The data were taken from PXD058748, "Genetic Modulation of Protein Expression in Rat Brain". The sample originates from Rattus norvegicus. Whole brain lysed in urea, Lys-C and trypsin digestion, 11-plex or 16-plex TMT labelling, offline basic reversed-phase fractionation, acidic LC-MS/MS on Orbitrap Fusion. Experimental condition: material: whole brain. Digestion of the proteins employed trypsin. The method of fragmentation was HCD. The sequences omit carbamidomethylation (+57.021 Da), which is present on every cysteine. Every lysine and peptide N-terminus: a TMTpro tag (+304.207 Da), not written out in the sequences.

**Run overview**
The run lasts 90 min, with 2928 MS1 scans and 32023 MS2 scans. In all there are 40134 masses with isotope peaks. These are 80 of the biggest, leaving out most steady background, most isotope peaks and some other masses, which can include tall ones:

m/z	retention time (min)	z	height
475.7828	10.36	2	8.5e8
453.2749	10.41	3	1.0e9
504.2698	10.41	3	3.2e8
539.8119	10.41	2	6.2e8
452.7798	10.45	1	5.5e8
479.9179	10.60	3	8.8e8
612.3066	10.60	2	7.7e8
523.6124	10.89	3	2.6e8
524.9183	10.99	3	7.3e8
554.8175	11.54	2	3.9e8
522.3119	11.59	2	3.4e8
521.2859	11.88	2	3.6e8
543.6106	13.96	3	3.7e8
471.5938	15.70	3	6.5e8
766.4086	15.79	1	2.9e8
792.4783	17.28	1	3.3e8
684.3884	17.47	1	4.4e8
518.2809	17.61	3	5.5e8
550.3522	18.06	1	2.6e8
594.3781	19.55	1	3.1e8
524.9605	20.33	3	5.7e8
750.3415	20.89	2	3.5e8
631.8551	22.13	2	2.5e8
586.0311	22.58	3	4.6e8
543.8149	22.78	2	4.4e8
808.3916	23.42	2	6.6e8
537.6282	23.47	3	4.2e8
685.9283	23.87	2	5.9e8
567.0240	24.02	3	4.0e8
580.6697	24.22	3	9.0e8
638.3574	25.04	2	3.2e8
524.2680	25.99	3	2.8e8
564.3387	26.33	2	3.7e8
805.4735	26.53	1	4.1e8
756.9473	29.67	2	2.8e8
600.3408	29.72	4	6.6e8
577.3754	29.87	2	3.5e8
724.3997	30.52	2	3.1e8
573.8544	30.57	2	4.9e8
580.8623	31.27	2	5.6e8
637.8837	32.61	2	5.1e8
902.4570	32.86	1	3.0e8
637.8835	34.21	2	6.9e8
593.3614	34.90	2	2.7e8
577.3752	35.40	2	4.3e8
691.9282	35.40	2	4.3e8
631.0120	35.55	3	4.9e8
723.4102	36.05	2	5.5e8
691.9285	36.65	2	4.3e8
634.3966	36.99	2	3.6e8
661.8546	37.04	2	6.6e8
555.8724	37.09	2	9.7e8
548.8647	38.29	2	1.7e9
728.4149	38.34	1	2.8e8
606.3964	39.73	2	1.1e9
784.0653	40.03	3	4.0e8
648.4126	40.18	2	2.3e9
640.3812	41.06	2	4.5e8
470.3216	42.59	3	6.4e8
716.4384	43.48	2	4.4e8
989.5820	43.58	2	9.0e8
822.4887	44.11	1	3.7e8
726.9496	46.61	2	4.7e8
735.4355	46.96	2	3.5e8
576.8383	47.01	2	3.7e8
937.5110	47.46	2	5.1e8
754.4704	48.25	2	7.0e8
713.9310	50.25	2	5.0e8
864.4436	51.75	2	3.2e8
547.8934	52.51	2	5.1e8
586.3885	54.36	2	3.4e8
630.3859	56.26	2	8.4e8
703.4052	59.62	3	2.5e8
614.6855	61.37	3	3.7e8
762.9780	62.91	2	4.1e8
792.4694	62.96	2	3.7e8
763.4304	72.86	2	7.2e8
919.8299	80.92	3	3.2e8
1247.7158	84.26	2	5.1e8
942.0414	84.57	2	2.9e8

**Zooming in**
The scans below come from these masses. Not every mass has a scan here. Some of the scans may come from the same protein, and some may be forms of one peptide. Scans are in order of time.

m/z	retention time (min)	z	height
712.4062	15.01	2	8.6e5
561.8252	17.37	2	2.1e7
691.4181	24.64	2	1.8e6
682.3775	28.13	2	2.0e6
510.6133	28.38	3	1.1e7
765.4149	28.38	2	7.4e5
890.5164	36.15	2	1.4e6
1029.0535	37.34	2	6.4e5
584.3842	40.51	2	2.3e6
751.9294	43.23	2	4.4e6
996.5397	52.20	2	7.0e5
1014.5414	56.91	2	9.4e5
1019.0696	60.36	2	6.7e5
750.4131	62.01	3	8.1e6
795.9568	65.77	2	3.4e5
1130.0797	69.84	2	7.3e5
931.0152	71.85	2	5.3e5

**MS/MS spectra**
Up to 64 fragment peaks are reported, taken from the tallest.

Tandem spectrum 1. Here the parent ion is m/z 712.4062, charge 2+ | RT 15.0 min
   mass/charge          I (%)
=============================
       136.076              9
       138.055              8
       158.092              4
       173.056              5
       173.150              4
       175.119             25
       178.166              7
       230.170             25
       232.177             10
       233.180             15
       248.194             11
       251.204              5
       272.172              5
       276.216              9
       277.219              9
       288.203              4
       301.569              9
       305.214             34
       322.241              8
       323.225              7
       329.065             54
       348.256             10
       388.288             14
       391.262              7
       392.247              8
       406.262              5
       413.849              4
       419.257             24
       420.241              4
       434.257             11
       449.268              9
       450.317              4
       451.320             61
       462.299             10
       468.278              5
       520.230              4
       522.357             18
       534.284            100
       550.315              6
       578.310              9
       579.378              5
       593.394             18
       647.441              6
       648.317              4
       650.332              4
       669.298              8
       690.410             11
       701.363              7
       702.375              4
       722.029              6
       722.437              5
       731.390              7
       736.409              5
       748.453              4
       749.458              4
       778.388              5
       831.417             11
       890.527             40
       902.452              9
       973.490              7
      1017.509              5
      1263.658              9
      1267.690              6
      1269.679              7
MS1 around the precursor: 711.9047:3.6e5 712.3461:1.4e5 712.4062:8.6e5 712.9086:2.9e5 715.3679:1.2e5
Possible peptides:
#1 NDPAEAAK	firm
Source protein: Major vault protein (Mvp, Q62667)
Matched peaks: whole tag at 305.214; a1 at 391.262; b1 at 419.257; y1 at 451.320; y2 at 522.357; b2 at 534.284; y3 at 593.394; b4 at 702.375; y4 at 722.437; b5 at 831.417; y6 at 890.527; b6 at 902.452; b7 at 973.490

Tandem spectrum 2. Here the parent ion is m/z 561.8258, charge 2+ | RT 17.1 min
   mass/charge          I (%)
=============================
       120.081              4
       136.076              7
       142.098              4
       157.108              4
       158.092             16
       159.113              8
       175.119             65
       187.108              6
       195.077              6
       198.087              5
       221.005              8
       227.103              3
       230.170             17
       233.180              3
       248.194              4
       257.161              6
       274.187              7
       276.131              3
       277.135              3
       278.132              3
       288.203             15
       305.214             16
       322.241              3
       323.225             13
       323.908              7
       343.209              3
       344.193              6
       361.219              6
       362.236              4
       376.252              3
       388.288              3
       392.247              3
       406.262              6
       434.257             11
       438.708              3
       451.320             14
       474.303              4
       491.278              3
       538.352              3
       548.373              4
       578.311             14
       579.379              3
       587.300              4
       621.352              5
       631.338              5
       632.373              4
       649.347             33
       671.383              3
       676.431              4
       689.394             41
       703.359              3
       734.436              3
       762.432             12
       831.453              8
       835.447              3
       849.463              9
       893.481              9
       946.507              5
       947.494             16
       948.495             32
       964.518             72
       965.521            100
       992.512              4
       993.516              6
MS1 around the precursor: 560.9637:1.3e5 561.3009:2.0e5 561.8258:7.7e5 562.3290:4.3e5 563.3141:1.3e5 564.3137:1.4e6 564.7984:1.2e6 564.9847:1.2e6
Possible peptides:
#1 EGSALSVR	firm
Source protein: ATP-sensitive inward rectifier potassium channel 10 (Kcnj10, P49655)
Matched peaks: y1-H2O at 157.108; y1-NH3 at 158.092; y1 at 175.119; y2-NH3 at 257.161; y2 at 274.187; whole tag at 305.214; y3-H2O at 343.209; y3-NH3 at 344.193; y3 at 361.219; a1 at 406.262; b1 at 434.257; y4 at 474.303; b2 at 491.278; b3 at 578.311; a4 at 621.352; b4-H2O at 631.338; y6 at 632.373; b4 at 649.347; y7-H2O at 671.383; y7 at 689.394; a5 at 734.436; b5 at 762.432; b6-H2O at 831.453; b6 at 849.463

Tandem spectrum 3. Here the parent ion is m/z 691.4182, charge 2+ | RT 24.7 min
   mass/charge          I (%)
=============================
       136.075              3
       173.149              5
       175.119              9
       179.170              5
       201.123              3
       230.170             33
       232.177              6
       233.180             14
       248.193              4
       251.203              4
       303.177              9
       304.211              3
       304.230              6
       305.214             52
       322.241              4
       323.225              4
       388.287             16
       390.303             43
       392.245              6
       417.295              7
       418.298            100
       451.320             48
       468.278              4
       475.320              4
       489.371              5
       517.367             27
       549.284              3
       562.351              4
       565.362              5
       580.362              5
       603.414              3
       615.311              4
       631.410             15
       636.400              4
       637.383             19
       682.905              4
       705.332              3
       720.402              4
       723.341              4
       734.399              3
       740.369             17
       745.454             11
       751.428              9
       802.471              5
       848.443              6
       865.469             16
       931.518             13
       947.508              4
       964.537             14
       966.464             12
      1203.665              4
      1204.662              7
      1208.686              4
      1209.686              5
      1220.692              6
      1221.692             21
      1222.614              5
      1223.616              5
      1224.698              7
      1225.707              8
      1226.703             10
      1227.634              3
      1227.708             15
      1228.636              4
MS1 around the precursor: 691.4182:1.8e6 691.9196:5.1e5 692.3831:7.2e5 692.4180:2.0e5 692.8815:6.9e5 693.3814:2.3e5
Possible peptides:
#1 LVNNGEK	firm
Source protein: Splicing factor 3B subunit 3 (Sf3b3, E9PT66)
Matched peaks: whole tag at 305.214; a1 at 390.303; b1 at 418.298; y1 at 451.320; a2 at 489.371; b2 at 517.367; y2-H2O at 562.351; y2 at 580.362; a3 at 603.414; b3 at 631.410; y3 at 637.383; parent-NH3²⁺ at 682.905; y4-NH3 at 734.399; b4 at 745.454; y4 at 751.428; b5 at 802.471; y5-NH3 at 848.443; y5 at 865.469; b6 at 931.518; y6-NH3 at 947.508; y6 at 964.537

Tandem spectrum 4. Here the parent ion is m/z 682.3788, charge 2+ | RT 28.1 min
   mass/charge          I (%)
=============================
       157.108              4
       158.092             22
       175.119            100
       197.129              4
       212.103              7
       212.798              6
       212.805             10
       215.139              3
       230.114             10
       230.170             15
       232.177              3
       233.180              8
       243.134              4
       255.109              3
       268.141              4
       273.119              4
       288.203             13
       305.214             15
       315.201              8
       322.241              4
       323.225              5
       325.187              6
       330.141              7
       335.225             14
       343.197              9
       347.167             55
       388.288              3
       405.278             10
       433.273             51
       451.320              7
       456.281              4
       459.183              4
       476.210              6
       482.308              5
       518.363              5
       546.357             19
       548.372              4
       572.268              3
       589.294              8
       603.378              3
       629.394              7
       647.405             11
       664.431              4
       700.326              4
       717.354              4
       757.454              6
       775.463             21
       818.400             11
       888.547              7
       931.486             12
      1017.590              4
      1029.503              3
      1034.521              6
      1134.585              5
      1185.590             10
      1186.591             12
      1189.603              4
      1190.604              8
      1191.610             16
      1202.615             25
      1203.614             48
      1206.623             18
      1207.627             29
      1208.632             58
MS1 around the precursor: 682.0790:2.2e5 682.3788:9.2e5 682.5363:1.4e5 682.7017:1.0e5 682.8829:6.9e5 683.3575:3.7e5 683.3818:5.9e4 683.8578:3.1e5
Possible peptides:
#1 QITQLEGDR	firm
Source protein: Syntaxin-8 (Stx8, Q9Z2Q7)
Matched peaks: y1-H2O at 157.108; y1-NH3 at 158.092; y1 at 175.119; internal-IT-H2O at 197.129; internal-TQ-H2O at 212.103; internal-IT at 215.139; internal-TQ at 230.114; internal-LE at 243.134; y2-NH3 at 273.119; whole tag at 305.214; internal-ITQ-H2O at 325.187; y3-NH3 at 330.141; internal-ITQ at 343.197; y3 at 347.167; a1 at 405.278; b1 at 433.273; internal-ITQL at 456.281; y4-NH3 at 459.183; y4 at 476.210; a2 at 518.363; b2 at 546.357; y5-NH3 at 572.268; y5 at 589.294; b3-H2O at 629.394; b3 at 647.405; y6-NH3 at 700.326; y6 at 717.354; b4-H2O at 757.454; b4 at 775.463; y7 at 818.400; b5 at 888.547; y8 at 931.486; b6 at 1017.590

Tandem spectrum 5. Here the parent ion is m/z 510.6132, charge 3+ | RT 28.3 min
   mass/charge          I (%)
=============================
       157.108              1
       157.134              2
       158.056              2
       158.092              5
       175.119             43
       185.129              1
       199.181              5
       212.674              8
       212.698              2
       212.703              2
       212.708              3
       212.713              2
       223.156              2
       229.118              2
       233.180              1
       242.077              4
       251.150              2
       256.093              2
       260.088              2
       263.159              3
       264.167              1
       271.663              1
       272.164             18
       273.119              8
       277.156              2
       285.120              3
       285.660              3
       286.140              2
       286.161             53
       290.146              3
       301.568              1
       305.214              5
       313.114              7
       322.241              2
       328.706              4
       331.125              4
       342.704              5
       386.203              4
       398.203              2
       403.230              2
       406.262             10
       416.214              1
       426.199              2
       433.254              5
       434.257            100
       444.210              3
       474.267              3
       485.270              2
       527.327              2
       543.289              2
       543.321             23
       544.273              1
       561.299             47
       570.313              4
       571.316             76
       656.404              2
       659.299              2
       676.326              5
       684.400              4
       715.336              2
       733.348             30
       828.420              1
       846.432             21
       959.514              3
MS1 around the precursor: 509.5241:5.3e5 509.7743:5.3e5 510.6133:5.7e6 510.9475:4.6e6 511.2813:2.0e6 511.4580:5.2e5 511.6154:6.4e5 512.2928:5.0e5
Possible peptides:
#1 EHLLGDSAIDR	firm
Source protein: Actin-histidine N-methyltransferase (Setd3, G3V6U9)
Matched peaks: y1-H2O at 157.108; internal-AI-CO at 157.134; y1-NH3 at 158.092; y1 at 175.119; internal-AI at 185.129; internal-HL-CO at 223.156; internal-ID at 229.118; internal-GDS-H2O at 242.077; internal-HL at 251.150; internal-GDS at 260.088; y2-NH3 at 273.119; b2-H2O²⁺ at 277.156; internal-LGD at 286.140; b2²⁺ at 286.161; y2 at 290.146; whole tag at 305.214; internal-GDSA at 331.125; b3²⁺ at 342.704; y3-NH3 at 386.203; y3 at 403.230; a1 at 406.262; b1 at 434.257; y4 at 474.267; b6²⁺ at 485.270; y5-H2O at 543.289; a2 at 543.321; y5-NH3 at 544.273; y5 at 561.299; b2 at 571.316; a3 at 656.404; y6-NH3 at 659.299; y6 at 676.326; b3 at 684.400; y7-H2O at 715.336; y7 at 733.348; y8-H2O at 828.420; y8 at 846.432; y9 at 959.514

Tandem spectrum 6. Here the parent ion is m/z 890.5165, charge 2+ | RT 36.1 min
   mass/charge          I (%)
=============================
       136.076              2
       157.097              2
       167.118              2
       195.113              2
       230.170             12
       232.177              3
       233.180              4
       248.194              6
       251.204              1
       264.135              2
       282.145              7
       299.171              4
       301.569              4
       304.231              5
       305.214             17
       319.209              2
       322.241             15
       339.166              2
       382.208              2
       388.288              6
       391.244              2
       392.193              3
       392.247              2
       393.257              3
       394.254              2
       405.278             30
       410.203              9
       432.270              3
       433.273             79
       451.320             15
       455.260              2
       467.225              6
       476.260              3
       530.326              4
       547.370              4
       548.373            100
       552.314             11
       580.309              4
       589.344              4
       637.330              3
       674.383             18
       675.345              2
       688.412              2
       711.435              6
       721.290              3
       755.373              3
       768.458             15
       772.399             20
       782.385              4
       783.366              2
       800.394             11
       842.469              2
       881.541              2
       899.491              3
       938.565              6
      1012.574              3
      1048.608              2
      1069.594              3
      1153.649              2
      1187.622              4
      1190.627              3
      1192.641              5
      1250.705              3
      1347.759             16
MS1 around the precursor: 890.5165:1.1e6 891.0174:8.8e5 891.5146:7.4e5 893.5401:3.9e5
Possible peptides:
#1 QPPSQGLGYPK	firm
Source protein: Protein PRRC2A (Prrc2a, Q6MG48)
Matched peaks: immonium Y at 136.076; internal-PP-CO at 167.118; internal-PP at 195.113; internal-PPS-H2O at 264.135; internal-PPS at 282.145; internal-QGL at 299.171; whole tag at 305.214; a1 at 405.278; internal-PPSQ at 410.203; b1 at 433.273; y1 at 451.320; internal-PPSQG at 467.225; b2 at 530.326; y2 at 548.373; internal-PPSQGL at 580.309; y10²⁺ at 674.383; y3 at 711.435; y4 at 768.458; b5 at 842.469; y5 at 881.541; b6 at 899.491; y6 at 938.565; b7 at 1012.574; b8 at 1069.594; y8 at 1153.649; y9 at 1250.705; y10 at 1347.759

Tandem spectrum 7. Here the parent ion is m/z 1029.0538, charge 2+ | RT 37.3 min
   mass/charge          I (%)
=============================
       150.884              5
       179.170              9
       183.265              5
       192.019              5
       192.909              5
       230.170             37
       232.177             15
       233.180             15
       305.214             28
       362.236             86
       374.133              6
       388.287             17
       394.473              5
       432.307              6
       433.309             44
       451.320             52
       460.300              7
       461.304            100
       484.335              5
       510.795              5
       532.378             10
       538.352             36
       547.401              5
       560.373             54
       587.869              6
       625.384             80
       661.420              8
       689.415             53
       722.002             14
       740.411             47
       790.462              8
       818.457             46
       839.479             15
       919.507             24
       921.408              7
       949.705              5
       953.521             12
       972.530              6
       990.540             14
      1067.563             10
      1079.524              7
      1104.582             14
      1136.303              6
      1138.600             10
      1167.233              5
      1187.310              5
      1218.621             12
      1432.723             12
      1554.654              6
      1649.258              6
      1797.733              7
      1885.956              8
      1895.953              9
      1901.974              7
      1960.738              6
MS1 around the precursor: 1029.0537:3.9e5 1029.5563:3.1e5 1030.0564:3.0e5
Possible peptides:
#1 GVVEETANNVDSSK	firm
Source protein: Bridge-like lipid transfer protein family member 1 (Bltp1, F1LVK0)
Matched peaks: whole tag at 305.214; b1 at 362.236; a2 at 433.309; y1 at 451.320; b2 at 461.304; a3 at 532.378; y2 at 538.352; b3 at 560.373; y3 at 625.384; a4 at 661.420; b4 at 689.415; y4 at 740.411; a5 at 790.462; b5 at 818.457; y5 at 839.479; b6 at 919.507; y6 at 953.521; b7-H2O at 972.530; b7 at 990.540; y7 at 1067.563; b8 at 1104.582; y8 at 1138.600; b9 at 1218.621; b11 at 1432.723

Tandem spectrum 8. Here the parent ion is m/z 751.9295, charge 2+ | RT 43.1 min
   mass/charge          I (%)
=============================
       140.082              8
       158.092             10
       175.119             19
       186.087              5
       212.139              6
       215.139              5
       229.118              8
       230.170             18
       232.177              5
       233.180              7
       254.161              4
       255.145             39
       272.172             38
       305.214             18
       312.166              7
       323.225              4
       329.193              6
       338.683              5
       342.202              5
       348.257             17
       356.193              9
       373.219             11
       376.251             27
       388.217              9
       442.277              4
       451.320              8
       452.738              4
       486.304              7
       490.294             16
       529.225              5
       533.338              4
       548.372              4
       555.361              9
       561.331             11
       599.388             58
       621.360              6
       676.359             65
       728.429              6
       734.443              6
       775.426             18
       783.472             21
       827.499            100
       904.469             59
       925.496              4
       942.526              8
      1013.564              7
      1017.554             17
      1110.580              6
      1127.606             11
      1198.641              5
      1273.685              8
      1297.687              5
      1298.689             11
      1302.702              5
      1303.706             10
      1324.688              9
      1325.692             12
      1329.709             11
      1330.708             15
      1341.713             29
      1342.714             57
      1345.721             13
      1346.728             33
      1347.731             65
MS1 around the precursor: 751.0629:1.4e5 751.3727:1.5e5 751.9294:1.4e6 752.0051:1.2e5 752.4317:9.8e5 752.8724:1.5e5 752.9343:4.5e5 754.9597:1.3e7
Possible peptides:
#1 ANADVEIITPR	firm
Source protein: Phospholipid phosphatase-related protein type 4 (Plppr4, Q7TMB7)
Matched peaks: y1-NH3 at 158.092; y1 at 175.119; internal-NA at 186.087; internal-IT at 215.139; internal-VE at 229.118; y2-H2O at 254.161; y2-NH3 at 255.145; y2 at 272.172; whole tag at 305.214; internal-VEI at 342.202; a1 at 348.257; y3-NH3 at 356.193; y3 at 373.219; b1 at 376.251; y4 at 486.304; b2 at 490.294; a3 at 533.338; b3 at 561.331; y5 at 599.388; b4 at 676.359; y6 at 728.429; b5 at 775.426; y7 at 827.499; b6 at 904.469; y8-NH3 at 925.496; y8 at 942.526; y9 at 1013.564; b7 at 1017.554; y10-NH3 at 1110.580; y10 at 1127.606

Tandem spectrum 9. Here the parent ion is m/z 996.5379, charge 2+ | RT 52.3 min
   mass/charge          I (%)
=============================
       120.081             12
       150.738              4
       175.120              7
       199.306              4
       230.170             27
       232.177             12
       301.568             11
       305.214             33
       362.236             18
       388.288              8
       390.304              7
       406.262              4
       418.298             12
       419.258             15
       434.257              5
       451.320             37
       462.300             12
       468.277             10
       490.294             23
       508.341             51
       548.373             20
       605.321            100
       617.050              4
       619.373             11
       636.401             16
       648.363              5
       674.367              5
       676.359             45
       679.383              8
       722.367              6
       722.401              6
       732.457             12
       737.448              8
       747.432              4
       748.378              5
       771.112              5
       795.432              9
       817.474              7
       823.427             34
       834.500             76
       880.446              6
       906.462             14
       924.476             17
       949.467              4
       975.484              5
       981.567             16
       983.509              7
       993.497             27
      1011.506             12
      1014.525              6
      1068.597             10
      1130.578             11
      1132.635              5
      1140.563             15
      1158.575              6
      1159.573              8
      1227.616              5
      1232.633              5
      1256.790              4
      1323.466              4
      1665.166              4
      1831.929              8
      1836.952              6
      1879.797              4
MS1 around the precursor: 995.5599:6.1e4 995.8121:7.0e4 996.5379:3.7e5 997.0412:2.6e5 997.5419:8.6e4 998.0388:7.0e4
Possible peptides:
#1 GGADAFTSFPTQGK	firm
Source protein: Transmembrane protein 132B (Tmem132b, A0A0G2K3D9)
Matched peaks: immonium F at 120.081; whole tag at 305.214; b1 at 362.236; b2 at 419.258; y1 at 451.320; a3 at 462.300; b3 at 490.294; y2 at 508.341; b4 at 605.321; y3-NH3 at 619.373; y3 at 636.401; a5 at 648.363; b5 at 676.359; y4 at 737.448; a6 at 795.432; y5-NH3 at 817.474; b6 at 823.427; y5 at 834.500; b7-H2O at 906.462; b7 at 924.476; y6 at 981.567; a8 at 983.509; b8-H2O at 993.497; b8 at 1011.506; y7 at 1068.597; a9 at 1130.578; b9-H2O at 1140.563; b9 at 1158.575; b9 iso1 at 1159.573

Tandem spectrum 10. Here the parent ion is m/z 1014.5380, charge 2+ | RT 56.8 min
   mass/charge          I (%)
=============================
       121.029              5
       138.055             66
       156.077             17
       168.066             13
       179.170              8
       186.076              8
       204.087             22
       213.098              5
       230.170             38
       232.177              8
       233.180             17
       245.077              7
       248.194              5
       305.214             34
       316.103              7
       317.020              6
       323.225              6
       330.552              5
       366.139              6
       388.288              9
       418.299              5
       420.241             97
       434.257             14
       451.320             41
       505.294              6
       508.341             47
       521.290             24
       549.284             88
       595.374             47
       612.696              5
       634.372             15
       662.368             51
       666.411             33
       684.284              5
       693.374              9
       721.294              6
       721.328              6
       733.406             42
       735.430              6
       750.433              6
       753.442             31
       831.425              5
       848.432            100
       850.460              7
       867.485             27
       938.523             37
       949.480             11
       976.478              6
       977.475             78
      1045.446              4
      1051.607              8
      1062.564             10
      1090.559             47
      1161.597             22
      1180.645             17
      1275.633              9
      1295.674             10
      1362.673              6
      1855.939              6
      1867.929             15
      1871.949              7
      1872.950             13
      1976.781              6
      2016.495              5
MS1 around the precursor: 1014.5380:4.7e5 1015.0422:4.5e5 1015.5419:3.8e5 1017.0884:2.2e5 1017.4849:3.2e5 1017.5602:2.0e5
Possible peptides:
#1 DELADEIANSASGK	firm
Source protein: Myosin-10 (Myh10, Q9JLT0)
Matched peaks: internal-DE at 245.077; whole tag at 305.214; b1 at 420.241; y1 at 451.320; y2 at 508.341; a2 at 521.290; b2 at 549.284; y3 at 595.374; a3 at 634.372; b3 at 662.368; y4 at 666.411; b4 at 733.406; y5-H2O at 735.430; y5 at 753.442; b5 at 848.432; y6-NH3 at 850.460; y6 at 867.485; y7 at 938.523; a6 at 949.480; b6 at 977.475; y8 at 1051.607; a7 at 1062.564; b7 at 1090.559; b8 at 1161.597; y9 at 1180.645; b9 at 1275.633; y10 at 1295.674; b10 at 1362.673

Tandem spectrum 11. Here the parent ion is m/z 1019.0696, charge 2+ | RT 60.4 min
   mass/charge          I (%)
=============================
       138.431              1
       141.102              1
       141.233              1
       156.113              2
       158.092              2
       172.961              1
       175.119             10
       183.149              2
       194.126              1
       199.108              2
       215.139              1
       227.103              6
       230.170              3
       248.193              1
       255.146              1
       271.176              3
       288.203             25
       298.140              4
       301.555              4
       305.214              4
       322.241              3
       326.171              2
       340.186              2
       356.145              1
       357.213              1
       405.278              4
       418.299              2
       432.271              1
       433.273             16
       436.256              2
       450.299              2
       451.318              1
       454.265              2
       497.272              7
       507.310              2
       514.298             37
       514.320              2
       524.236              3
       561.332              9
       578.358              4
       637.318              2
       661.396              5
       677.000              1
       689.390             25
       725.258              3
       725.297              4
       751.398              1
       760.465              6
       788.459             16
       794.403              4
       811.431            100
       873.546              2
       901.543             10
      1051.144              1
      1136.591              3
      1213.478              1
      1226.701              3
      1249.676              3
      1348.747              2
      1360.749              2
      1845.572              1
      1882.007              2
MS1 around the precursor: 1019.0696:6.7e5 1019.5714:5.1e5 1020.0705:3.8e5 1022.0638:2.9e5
Possible peptides:
#1 QQQVLPLDPAEPEIR	firm
Source protein: Retinoic acid induced 1 (Rai1, A0A0G2K4G0)
Matched peaks: y1-NH3 at 158.092; y1 at 175.119; internal-EP-CO at 199.108; internal-EP at 227.103; y2-NH3 at 271.176; y2 at 288.203; internal-PAE at 298.140; whole tag at 305.214; internal-PLD at 326.171; internal-PEI at 340.186; internal-EPE at 356.145; a1 at 405.278; b1 at 433.273; y4-NH3 at 497.272; y4 at 514.298; internal-PAEPE at 524.236; b2 at 561.332; internal-PAEPEI at 637.318; a3 at 661.396; b3 at 689.390; a4 at 760.465; b4 at 788.459; y7-NH3 at 794.403; y7 at 811.431; a5 at 873.546; b5 at 901.543; y10 at 1136.591; b8 at 1226.701; y11 at 1249.676; y12 at 1348.747

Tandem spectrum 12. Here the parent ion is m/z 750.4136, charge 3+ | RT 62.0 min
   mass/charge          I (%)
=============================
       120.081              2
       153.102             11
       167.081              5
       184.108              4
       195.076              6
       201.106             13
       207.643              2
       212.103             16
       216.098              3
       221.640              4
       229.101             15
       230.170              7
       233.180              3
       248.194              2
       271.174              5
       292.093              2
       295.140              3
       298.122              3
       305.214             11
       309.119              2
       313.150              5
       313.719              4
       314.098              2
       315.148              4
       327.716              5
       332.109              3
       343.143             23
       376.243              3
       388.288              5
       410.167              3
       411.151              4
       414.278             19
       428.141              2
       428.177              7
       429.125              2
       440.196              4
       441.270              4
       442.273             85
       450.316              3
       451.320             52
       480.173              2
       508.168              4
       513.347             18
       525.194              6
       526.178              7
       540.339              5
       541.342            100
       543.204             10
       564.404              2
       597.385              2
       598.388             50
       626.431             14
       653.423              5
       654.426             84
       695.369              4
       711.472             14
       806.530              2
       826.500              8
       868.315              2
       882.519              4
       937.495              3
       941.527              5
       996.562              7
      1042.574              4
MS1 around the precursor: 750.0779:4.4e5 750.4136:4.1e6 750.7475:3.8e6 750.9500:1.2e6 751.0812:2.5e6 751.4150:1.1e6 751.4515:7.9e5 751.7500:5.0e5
Possible peptides:
#1 HVIPMNPNTDDLFK	firm
Source protein: Plastin-3 (Pls3, Q63598)
Matched peaks: immonium F at 120.081; internal-NP-CO at 184.108; internal-PM-CO at 201.106; internal-NP at 212.103; internal-NT at 216.098; b1²⁺ at 221.640; internal-PM at 229.101; b2²⁺ at 271.174; internal-PNT-H2O at 295.140; whole tag at 305.214; internal-PNT at 313.150; internal-TDD-H2O at 314.098; b3²⁺ at 327.716; internal-TDD at 332.109; internal-PMN at 343.143; b4²⁺ at 376.243; a1 at 414.278; internal-PNTD at 428.177; internal-PMNP at 440.196; b1 at 442.273; y1 at 451.320; a2 at 513.347; b2 at 541.342; internal-PNTDD at 543.204; y2 at 598.388; a3 at 626.431; b3 at 654.426; y3 at 711.472; y4 at 826.500; b5 at 882.519; y5 at 941.527; b6 at 996.562; y6 at 1042.574

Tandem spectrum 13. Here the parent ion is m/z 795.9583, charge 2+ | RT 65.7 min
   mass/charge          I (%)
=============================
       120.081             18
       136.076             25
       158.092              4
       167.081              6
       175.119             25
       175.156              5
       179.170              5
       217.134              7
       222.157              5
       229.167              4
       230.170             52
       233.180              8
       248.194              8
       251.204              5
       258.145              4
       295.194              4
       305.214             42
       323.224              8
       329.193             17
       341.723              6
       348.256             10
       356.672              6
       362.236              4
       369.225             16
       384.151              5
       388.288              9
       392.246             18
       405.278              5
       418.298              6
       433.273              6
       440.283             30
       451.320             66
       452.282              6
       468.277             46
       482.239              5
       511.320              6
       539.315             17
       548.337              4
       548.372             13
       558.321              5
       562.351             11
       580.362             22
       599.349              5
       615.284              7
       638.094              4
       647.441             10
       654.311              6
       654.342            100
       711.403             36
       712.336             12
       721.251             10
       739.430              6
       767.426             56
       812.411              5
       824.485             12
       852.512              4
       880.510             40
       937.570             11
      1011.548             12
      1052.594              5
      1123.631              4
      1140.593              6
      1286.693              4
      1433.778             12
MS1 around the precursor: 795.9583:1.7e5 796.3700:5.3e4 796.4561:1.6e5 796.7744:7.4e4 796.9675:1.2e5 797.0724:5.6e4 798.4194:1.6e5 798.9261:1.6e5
Possible peptides:
#1 YADLLMEK	firm
Source protein: Cell division cycle 5-like protein (Cdc5l, O08837)
Matched peaks: immonium Y at 136.076; whole tag at 305.214; a1 at 440.283; y1 at 451.320; b1 at 468.277; a2 at 511.320; b2 at 539.315; y2-H2O at 562.351; y2 at 580.362; b3 at 654.342; y3 at 711.403; a4 at 739.430; b4 at 767.426; y4 at 824.485; a5 at 852.512; b5 at 880.510; y5 at 937.570; b6 at 1011.548; y6 at 1052.594; y7 at 1123.631; b7 at 1140.593

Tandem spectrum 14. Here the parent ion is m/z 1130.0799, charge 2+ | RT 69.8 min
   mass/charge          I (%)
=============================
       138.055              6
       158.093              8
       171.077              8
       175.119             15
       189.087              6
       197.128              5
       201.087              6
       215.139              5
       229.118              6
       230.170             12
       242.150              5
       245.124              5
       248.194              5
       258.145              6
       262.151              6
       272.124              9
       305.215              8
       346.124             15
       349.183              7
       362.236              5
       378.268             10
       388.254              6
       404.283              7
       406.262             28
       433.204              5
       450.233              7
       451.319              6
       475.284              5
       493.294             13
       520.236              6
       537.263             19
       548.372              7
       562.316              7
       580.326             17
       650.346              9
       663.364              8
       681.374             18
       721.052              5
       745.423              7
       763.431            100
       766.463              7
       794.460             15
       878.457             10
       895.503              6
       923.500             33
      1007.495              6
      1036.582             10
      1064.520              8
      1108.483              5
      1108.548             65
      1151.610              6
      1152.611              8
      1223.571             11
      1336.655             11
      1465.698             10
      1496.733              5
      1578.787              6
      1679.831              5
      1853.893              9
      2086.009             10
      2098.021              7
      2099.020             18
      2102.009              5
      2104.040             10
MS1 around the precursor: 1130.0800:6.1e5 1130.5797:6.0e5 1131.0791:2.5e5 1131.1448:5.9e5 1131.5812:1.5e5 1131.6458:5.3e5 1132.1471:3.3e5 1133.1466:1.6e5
Possible peptides:
#1 TSSTLEIDTEDLISTSSR	firm
Source protein: HECT-type E3 ubiquitin transferase (Hecw2, D4ADD3)
Matched peaks: y1-NH3 at 158.093; internal-ST-H2O at 171.077; y1 at 175.119; internal-ST at 189.087; internal-TL-H2O at 197.128; internal-TL at 215.139; internal-ID at 229.118; y2-NH3 at 245.124; y2 at 262.151; whole tag at 305.215; internal-DTE at 346.124; y3 at 349.183; a1 at 378.268; b1 at 406.262; y4-NH3 at 433.204; y4 at 450.233; b2-H2O at 475.284; b2 at 493.294; y5-NH3 at 520.236; y5 at 537.263; b3-H2O at 562.316; b3 at 580.326; y6 at 650.346; b4-H2O at 663.364; b4 at 681.374; y7-H2O at 745.423; y7 at 763.431; a5 at 766.463; b5 at 794.460; y8 at 878.457; a6 at 895.503; b6 at 923.500; y9 at 1007.495; b7 at 1036.582; y10 at 1108.548; b8 at 1151.610; b8 iso1 at 1152.611; y11 at 1223.571; y12 at 1336.655; y13 at 1465.698; b11 at 1496.733; y14 at 1578.787; y15 at 1679.831; y17 at 1853.893

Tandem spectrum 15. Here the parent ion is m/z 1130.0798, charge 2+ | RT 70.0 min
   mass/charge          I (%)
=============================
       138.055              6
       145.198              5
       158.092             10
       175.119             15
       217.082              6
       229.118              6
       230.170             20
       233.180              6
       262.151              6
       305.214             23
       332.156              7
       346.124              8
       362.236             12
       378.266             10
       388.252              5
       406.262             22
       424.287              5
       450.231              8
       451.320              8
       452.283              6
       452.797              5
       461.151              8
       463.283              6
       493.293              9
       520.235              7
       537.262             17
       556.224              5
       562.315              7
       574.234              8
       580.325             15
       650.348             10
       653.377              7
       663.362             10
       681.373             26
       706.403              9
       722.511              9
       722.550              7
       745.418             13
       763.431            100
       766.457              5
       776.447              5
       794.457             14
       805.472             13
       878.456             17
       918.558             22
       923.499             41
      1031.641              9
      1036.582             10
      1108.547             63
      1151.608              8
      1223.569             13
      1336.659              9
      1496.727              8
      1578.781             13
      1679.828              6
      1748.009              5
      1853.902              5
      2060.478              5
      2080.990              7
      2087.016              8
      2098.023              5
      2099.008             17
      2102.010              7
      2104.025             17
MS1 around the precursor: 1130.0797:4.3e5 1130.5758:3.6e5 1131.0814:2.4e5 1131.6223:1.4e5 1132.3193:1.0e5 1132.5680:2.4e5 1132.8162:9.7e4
Same precursor as scan 14 and at about the same time. Recurring here: that scan's y7, y8, y10, y11, y12, y14, y15 and y17.
Possible peptides:
#1 TSSTLEIDTEDLISTSSR	firm
Source protein: HECT-type E3 ubiquitin transferase (Hecw2, D4ADD3)
Matched peaks: y1-NH3 at 158.092; y1 at 175.119; internal-DT at 217.082; internal-ID at 229.118; y2 at 262.151; whole tag at 305.214; y3-NH3 at 332.156; internal-DTE at 346.124; a1 at 378.266; b1 at 406.262; y4 at 450.231; internal-DTED at 461.151; b2 at 493.293; y5-NH3 at 520.235; y5 at 537.262; b3-H2O at 562.315; b3 at 580.325; y6 at 650.348; a4 at 653.377; b4-H2O at 663.362; b4 at 681.373; y7-H2O at 745.418; y7 at 763.431; a5 at 766.457; b5-H2O at 776.447; b5 at 794.457; y8 at 878.456; b6 at 923.499; b7 at 1036.582; y10 at 1108.547; b8 at 1151.608; y11 at 1223.569; y12 at 1336.659; b11 at 1496.727; y14 at 1578.781; y15 at 1679.828; y17 at 1853.902

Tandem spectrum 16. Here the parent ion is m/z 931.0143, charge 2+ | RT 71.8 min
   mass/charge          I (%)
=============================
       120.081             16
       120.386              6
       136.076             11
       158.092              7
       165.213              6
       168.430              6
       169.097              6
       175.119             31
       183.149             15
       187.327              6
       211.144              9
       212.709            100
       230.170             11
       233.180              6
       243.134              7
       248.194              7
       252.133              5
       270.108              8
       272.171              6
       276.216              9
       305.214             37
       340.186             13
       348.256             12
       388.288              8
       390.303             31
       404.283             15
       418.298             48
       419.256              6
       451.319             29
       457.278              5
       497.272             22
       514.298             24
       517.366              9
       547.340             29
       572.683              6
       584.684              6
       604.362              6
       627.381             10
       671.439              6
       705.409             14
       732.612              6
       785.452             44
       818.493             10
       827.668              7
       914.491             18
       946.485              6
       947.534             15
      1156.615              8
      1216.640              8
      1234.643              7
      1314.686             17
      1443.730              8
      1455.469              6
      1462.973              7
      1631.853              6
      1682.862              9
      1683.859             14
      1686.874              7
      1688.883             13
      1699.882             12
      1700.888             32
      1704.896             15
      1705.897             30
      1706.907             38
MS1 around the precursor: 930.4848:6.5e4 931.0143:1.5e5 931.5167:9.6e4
Possible peptides:
#1 LEGTLEEASLPLER	firm
Source protein: Retinoic acid induced 1 (Rai1, A0A0G2K4G0)
Matched peaks: y1-NH3 at 158.092; y1 at 175.119; whole tag at 305.214; internal-PLE at 340.186; a1 at 390.303; b1 at 418.298; y4-NH3 at 497.272; y4 at 514.298; b2 at 547.340; b3 at 604.362; y5 at 627.381; b4 at 705.409; y7 at 785.452; b5 at 818.493; y8 at 914.491; b6 at 947.534; y10 at 1156.615; b9-H2O at 1216.640; b9 at 1234.643; y12 at 1314.686; y13 at 1443.730

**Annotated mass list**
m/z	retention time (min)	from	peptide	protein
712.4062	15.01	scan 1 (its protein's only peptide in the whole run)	NDPAEAAK	Mvp (rests on one peptide)
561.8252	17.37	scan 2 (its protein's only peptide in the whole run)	EGSALSVR	Kcnj10 (rests on one peptide)
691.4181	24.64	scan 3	LVNNGEK	Sf3b3
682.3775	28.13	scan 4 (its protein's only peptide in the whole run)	QITQLEGDR	Stx8 (rests on one peptide)
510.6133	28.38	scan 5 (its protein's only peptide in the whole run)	EHLLGDSAIDR	Setd3 (rests on one peptide)
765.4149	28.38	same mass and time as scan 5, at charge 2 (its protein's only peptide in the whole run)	EHLLGDSAIDR	Setd3 (rests on one peptide)
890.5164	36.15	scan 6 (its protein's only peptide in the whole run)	QPPSQGLGYPK	Prrc2a (rests on one peptide)
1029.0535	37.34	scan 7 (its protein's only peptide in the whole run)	GVVEETANNVDSSK	Bltp1 (rests on one peptide)
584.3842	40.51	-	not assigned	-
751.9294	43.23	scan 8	ANADVEIITPR	Plppr4
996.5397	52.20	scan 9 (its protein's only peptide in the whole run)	GGADAFTSFPTQGK	Tmem132b (rests on one peptide)
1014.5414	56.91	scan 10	DELADEIANSASGK	Myh10
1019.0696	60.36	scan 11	QQQVLPLDPAEPEIR	Rai1
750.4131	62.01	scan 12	HVIPMNPNTDDLFK	Pls3
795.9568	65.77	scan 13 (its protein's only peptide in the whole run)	YADLLMEK	Cdc5l (rests on one peptide)
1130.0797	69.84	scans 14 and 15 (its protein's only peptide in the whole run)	TSSTLEIDTEDLISTSSR	Hecw2 (rests on one peptide)
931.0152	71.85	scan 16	LEGTLEEASLPLER	Rai1

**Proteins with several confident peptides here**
- Scans 11 and 16: 2 peptides of Retinoic acid induced 1 (Rai1, A0A0G2K4G0). These scans cover residues 1532-1546 and 1691-1704 of its 1887 residues.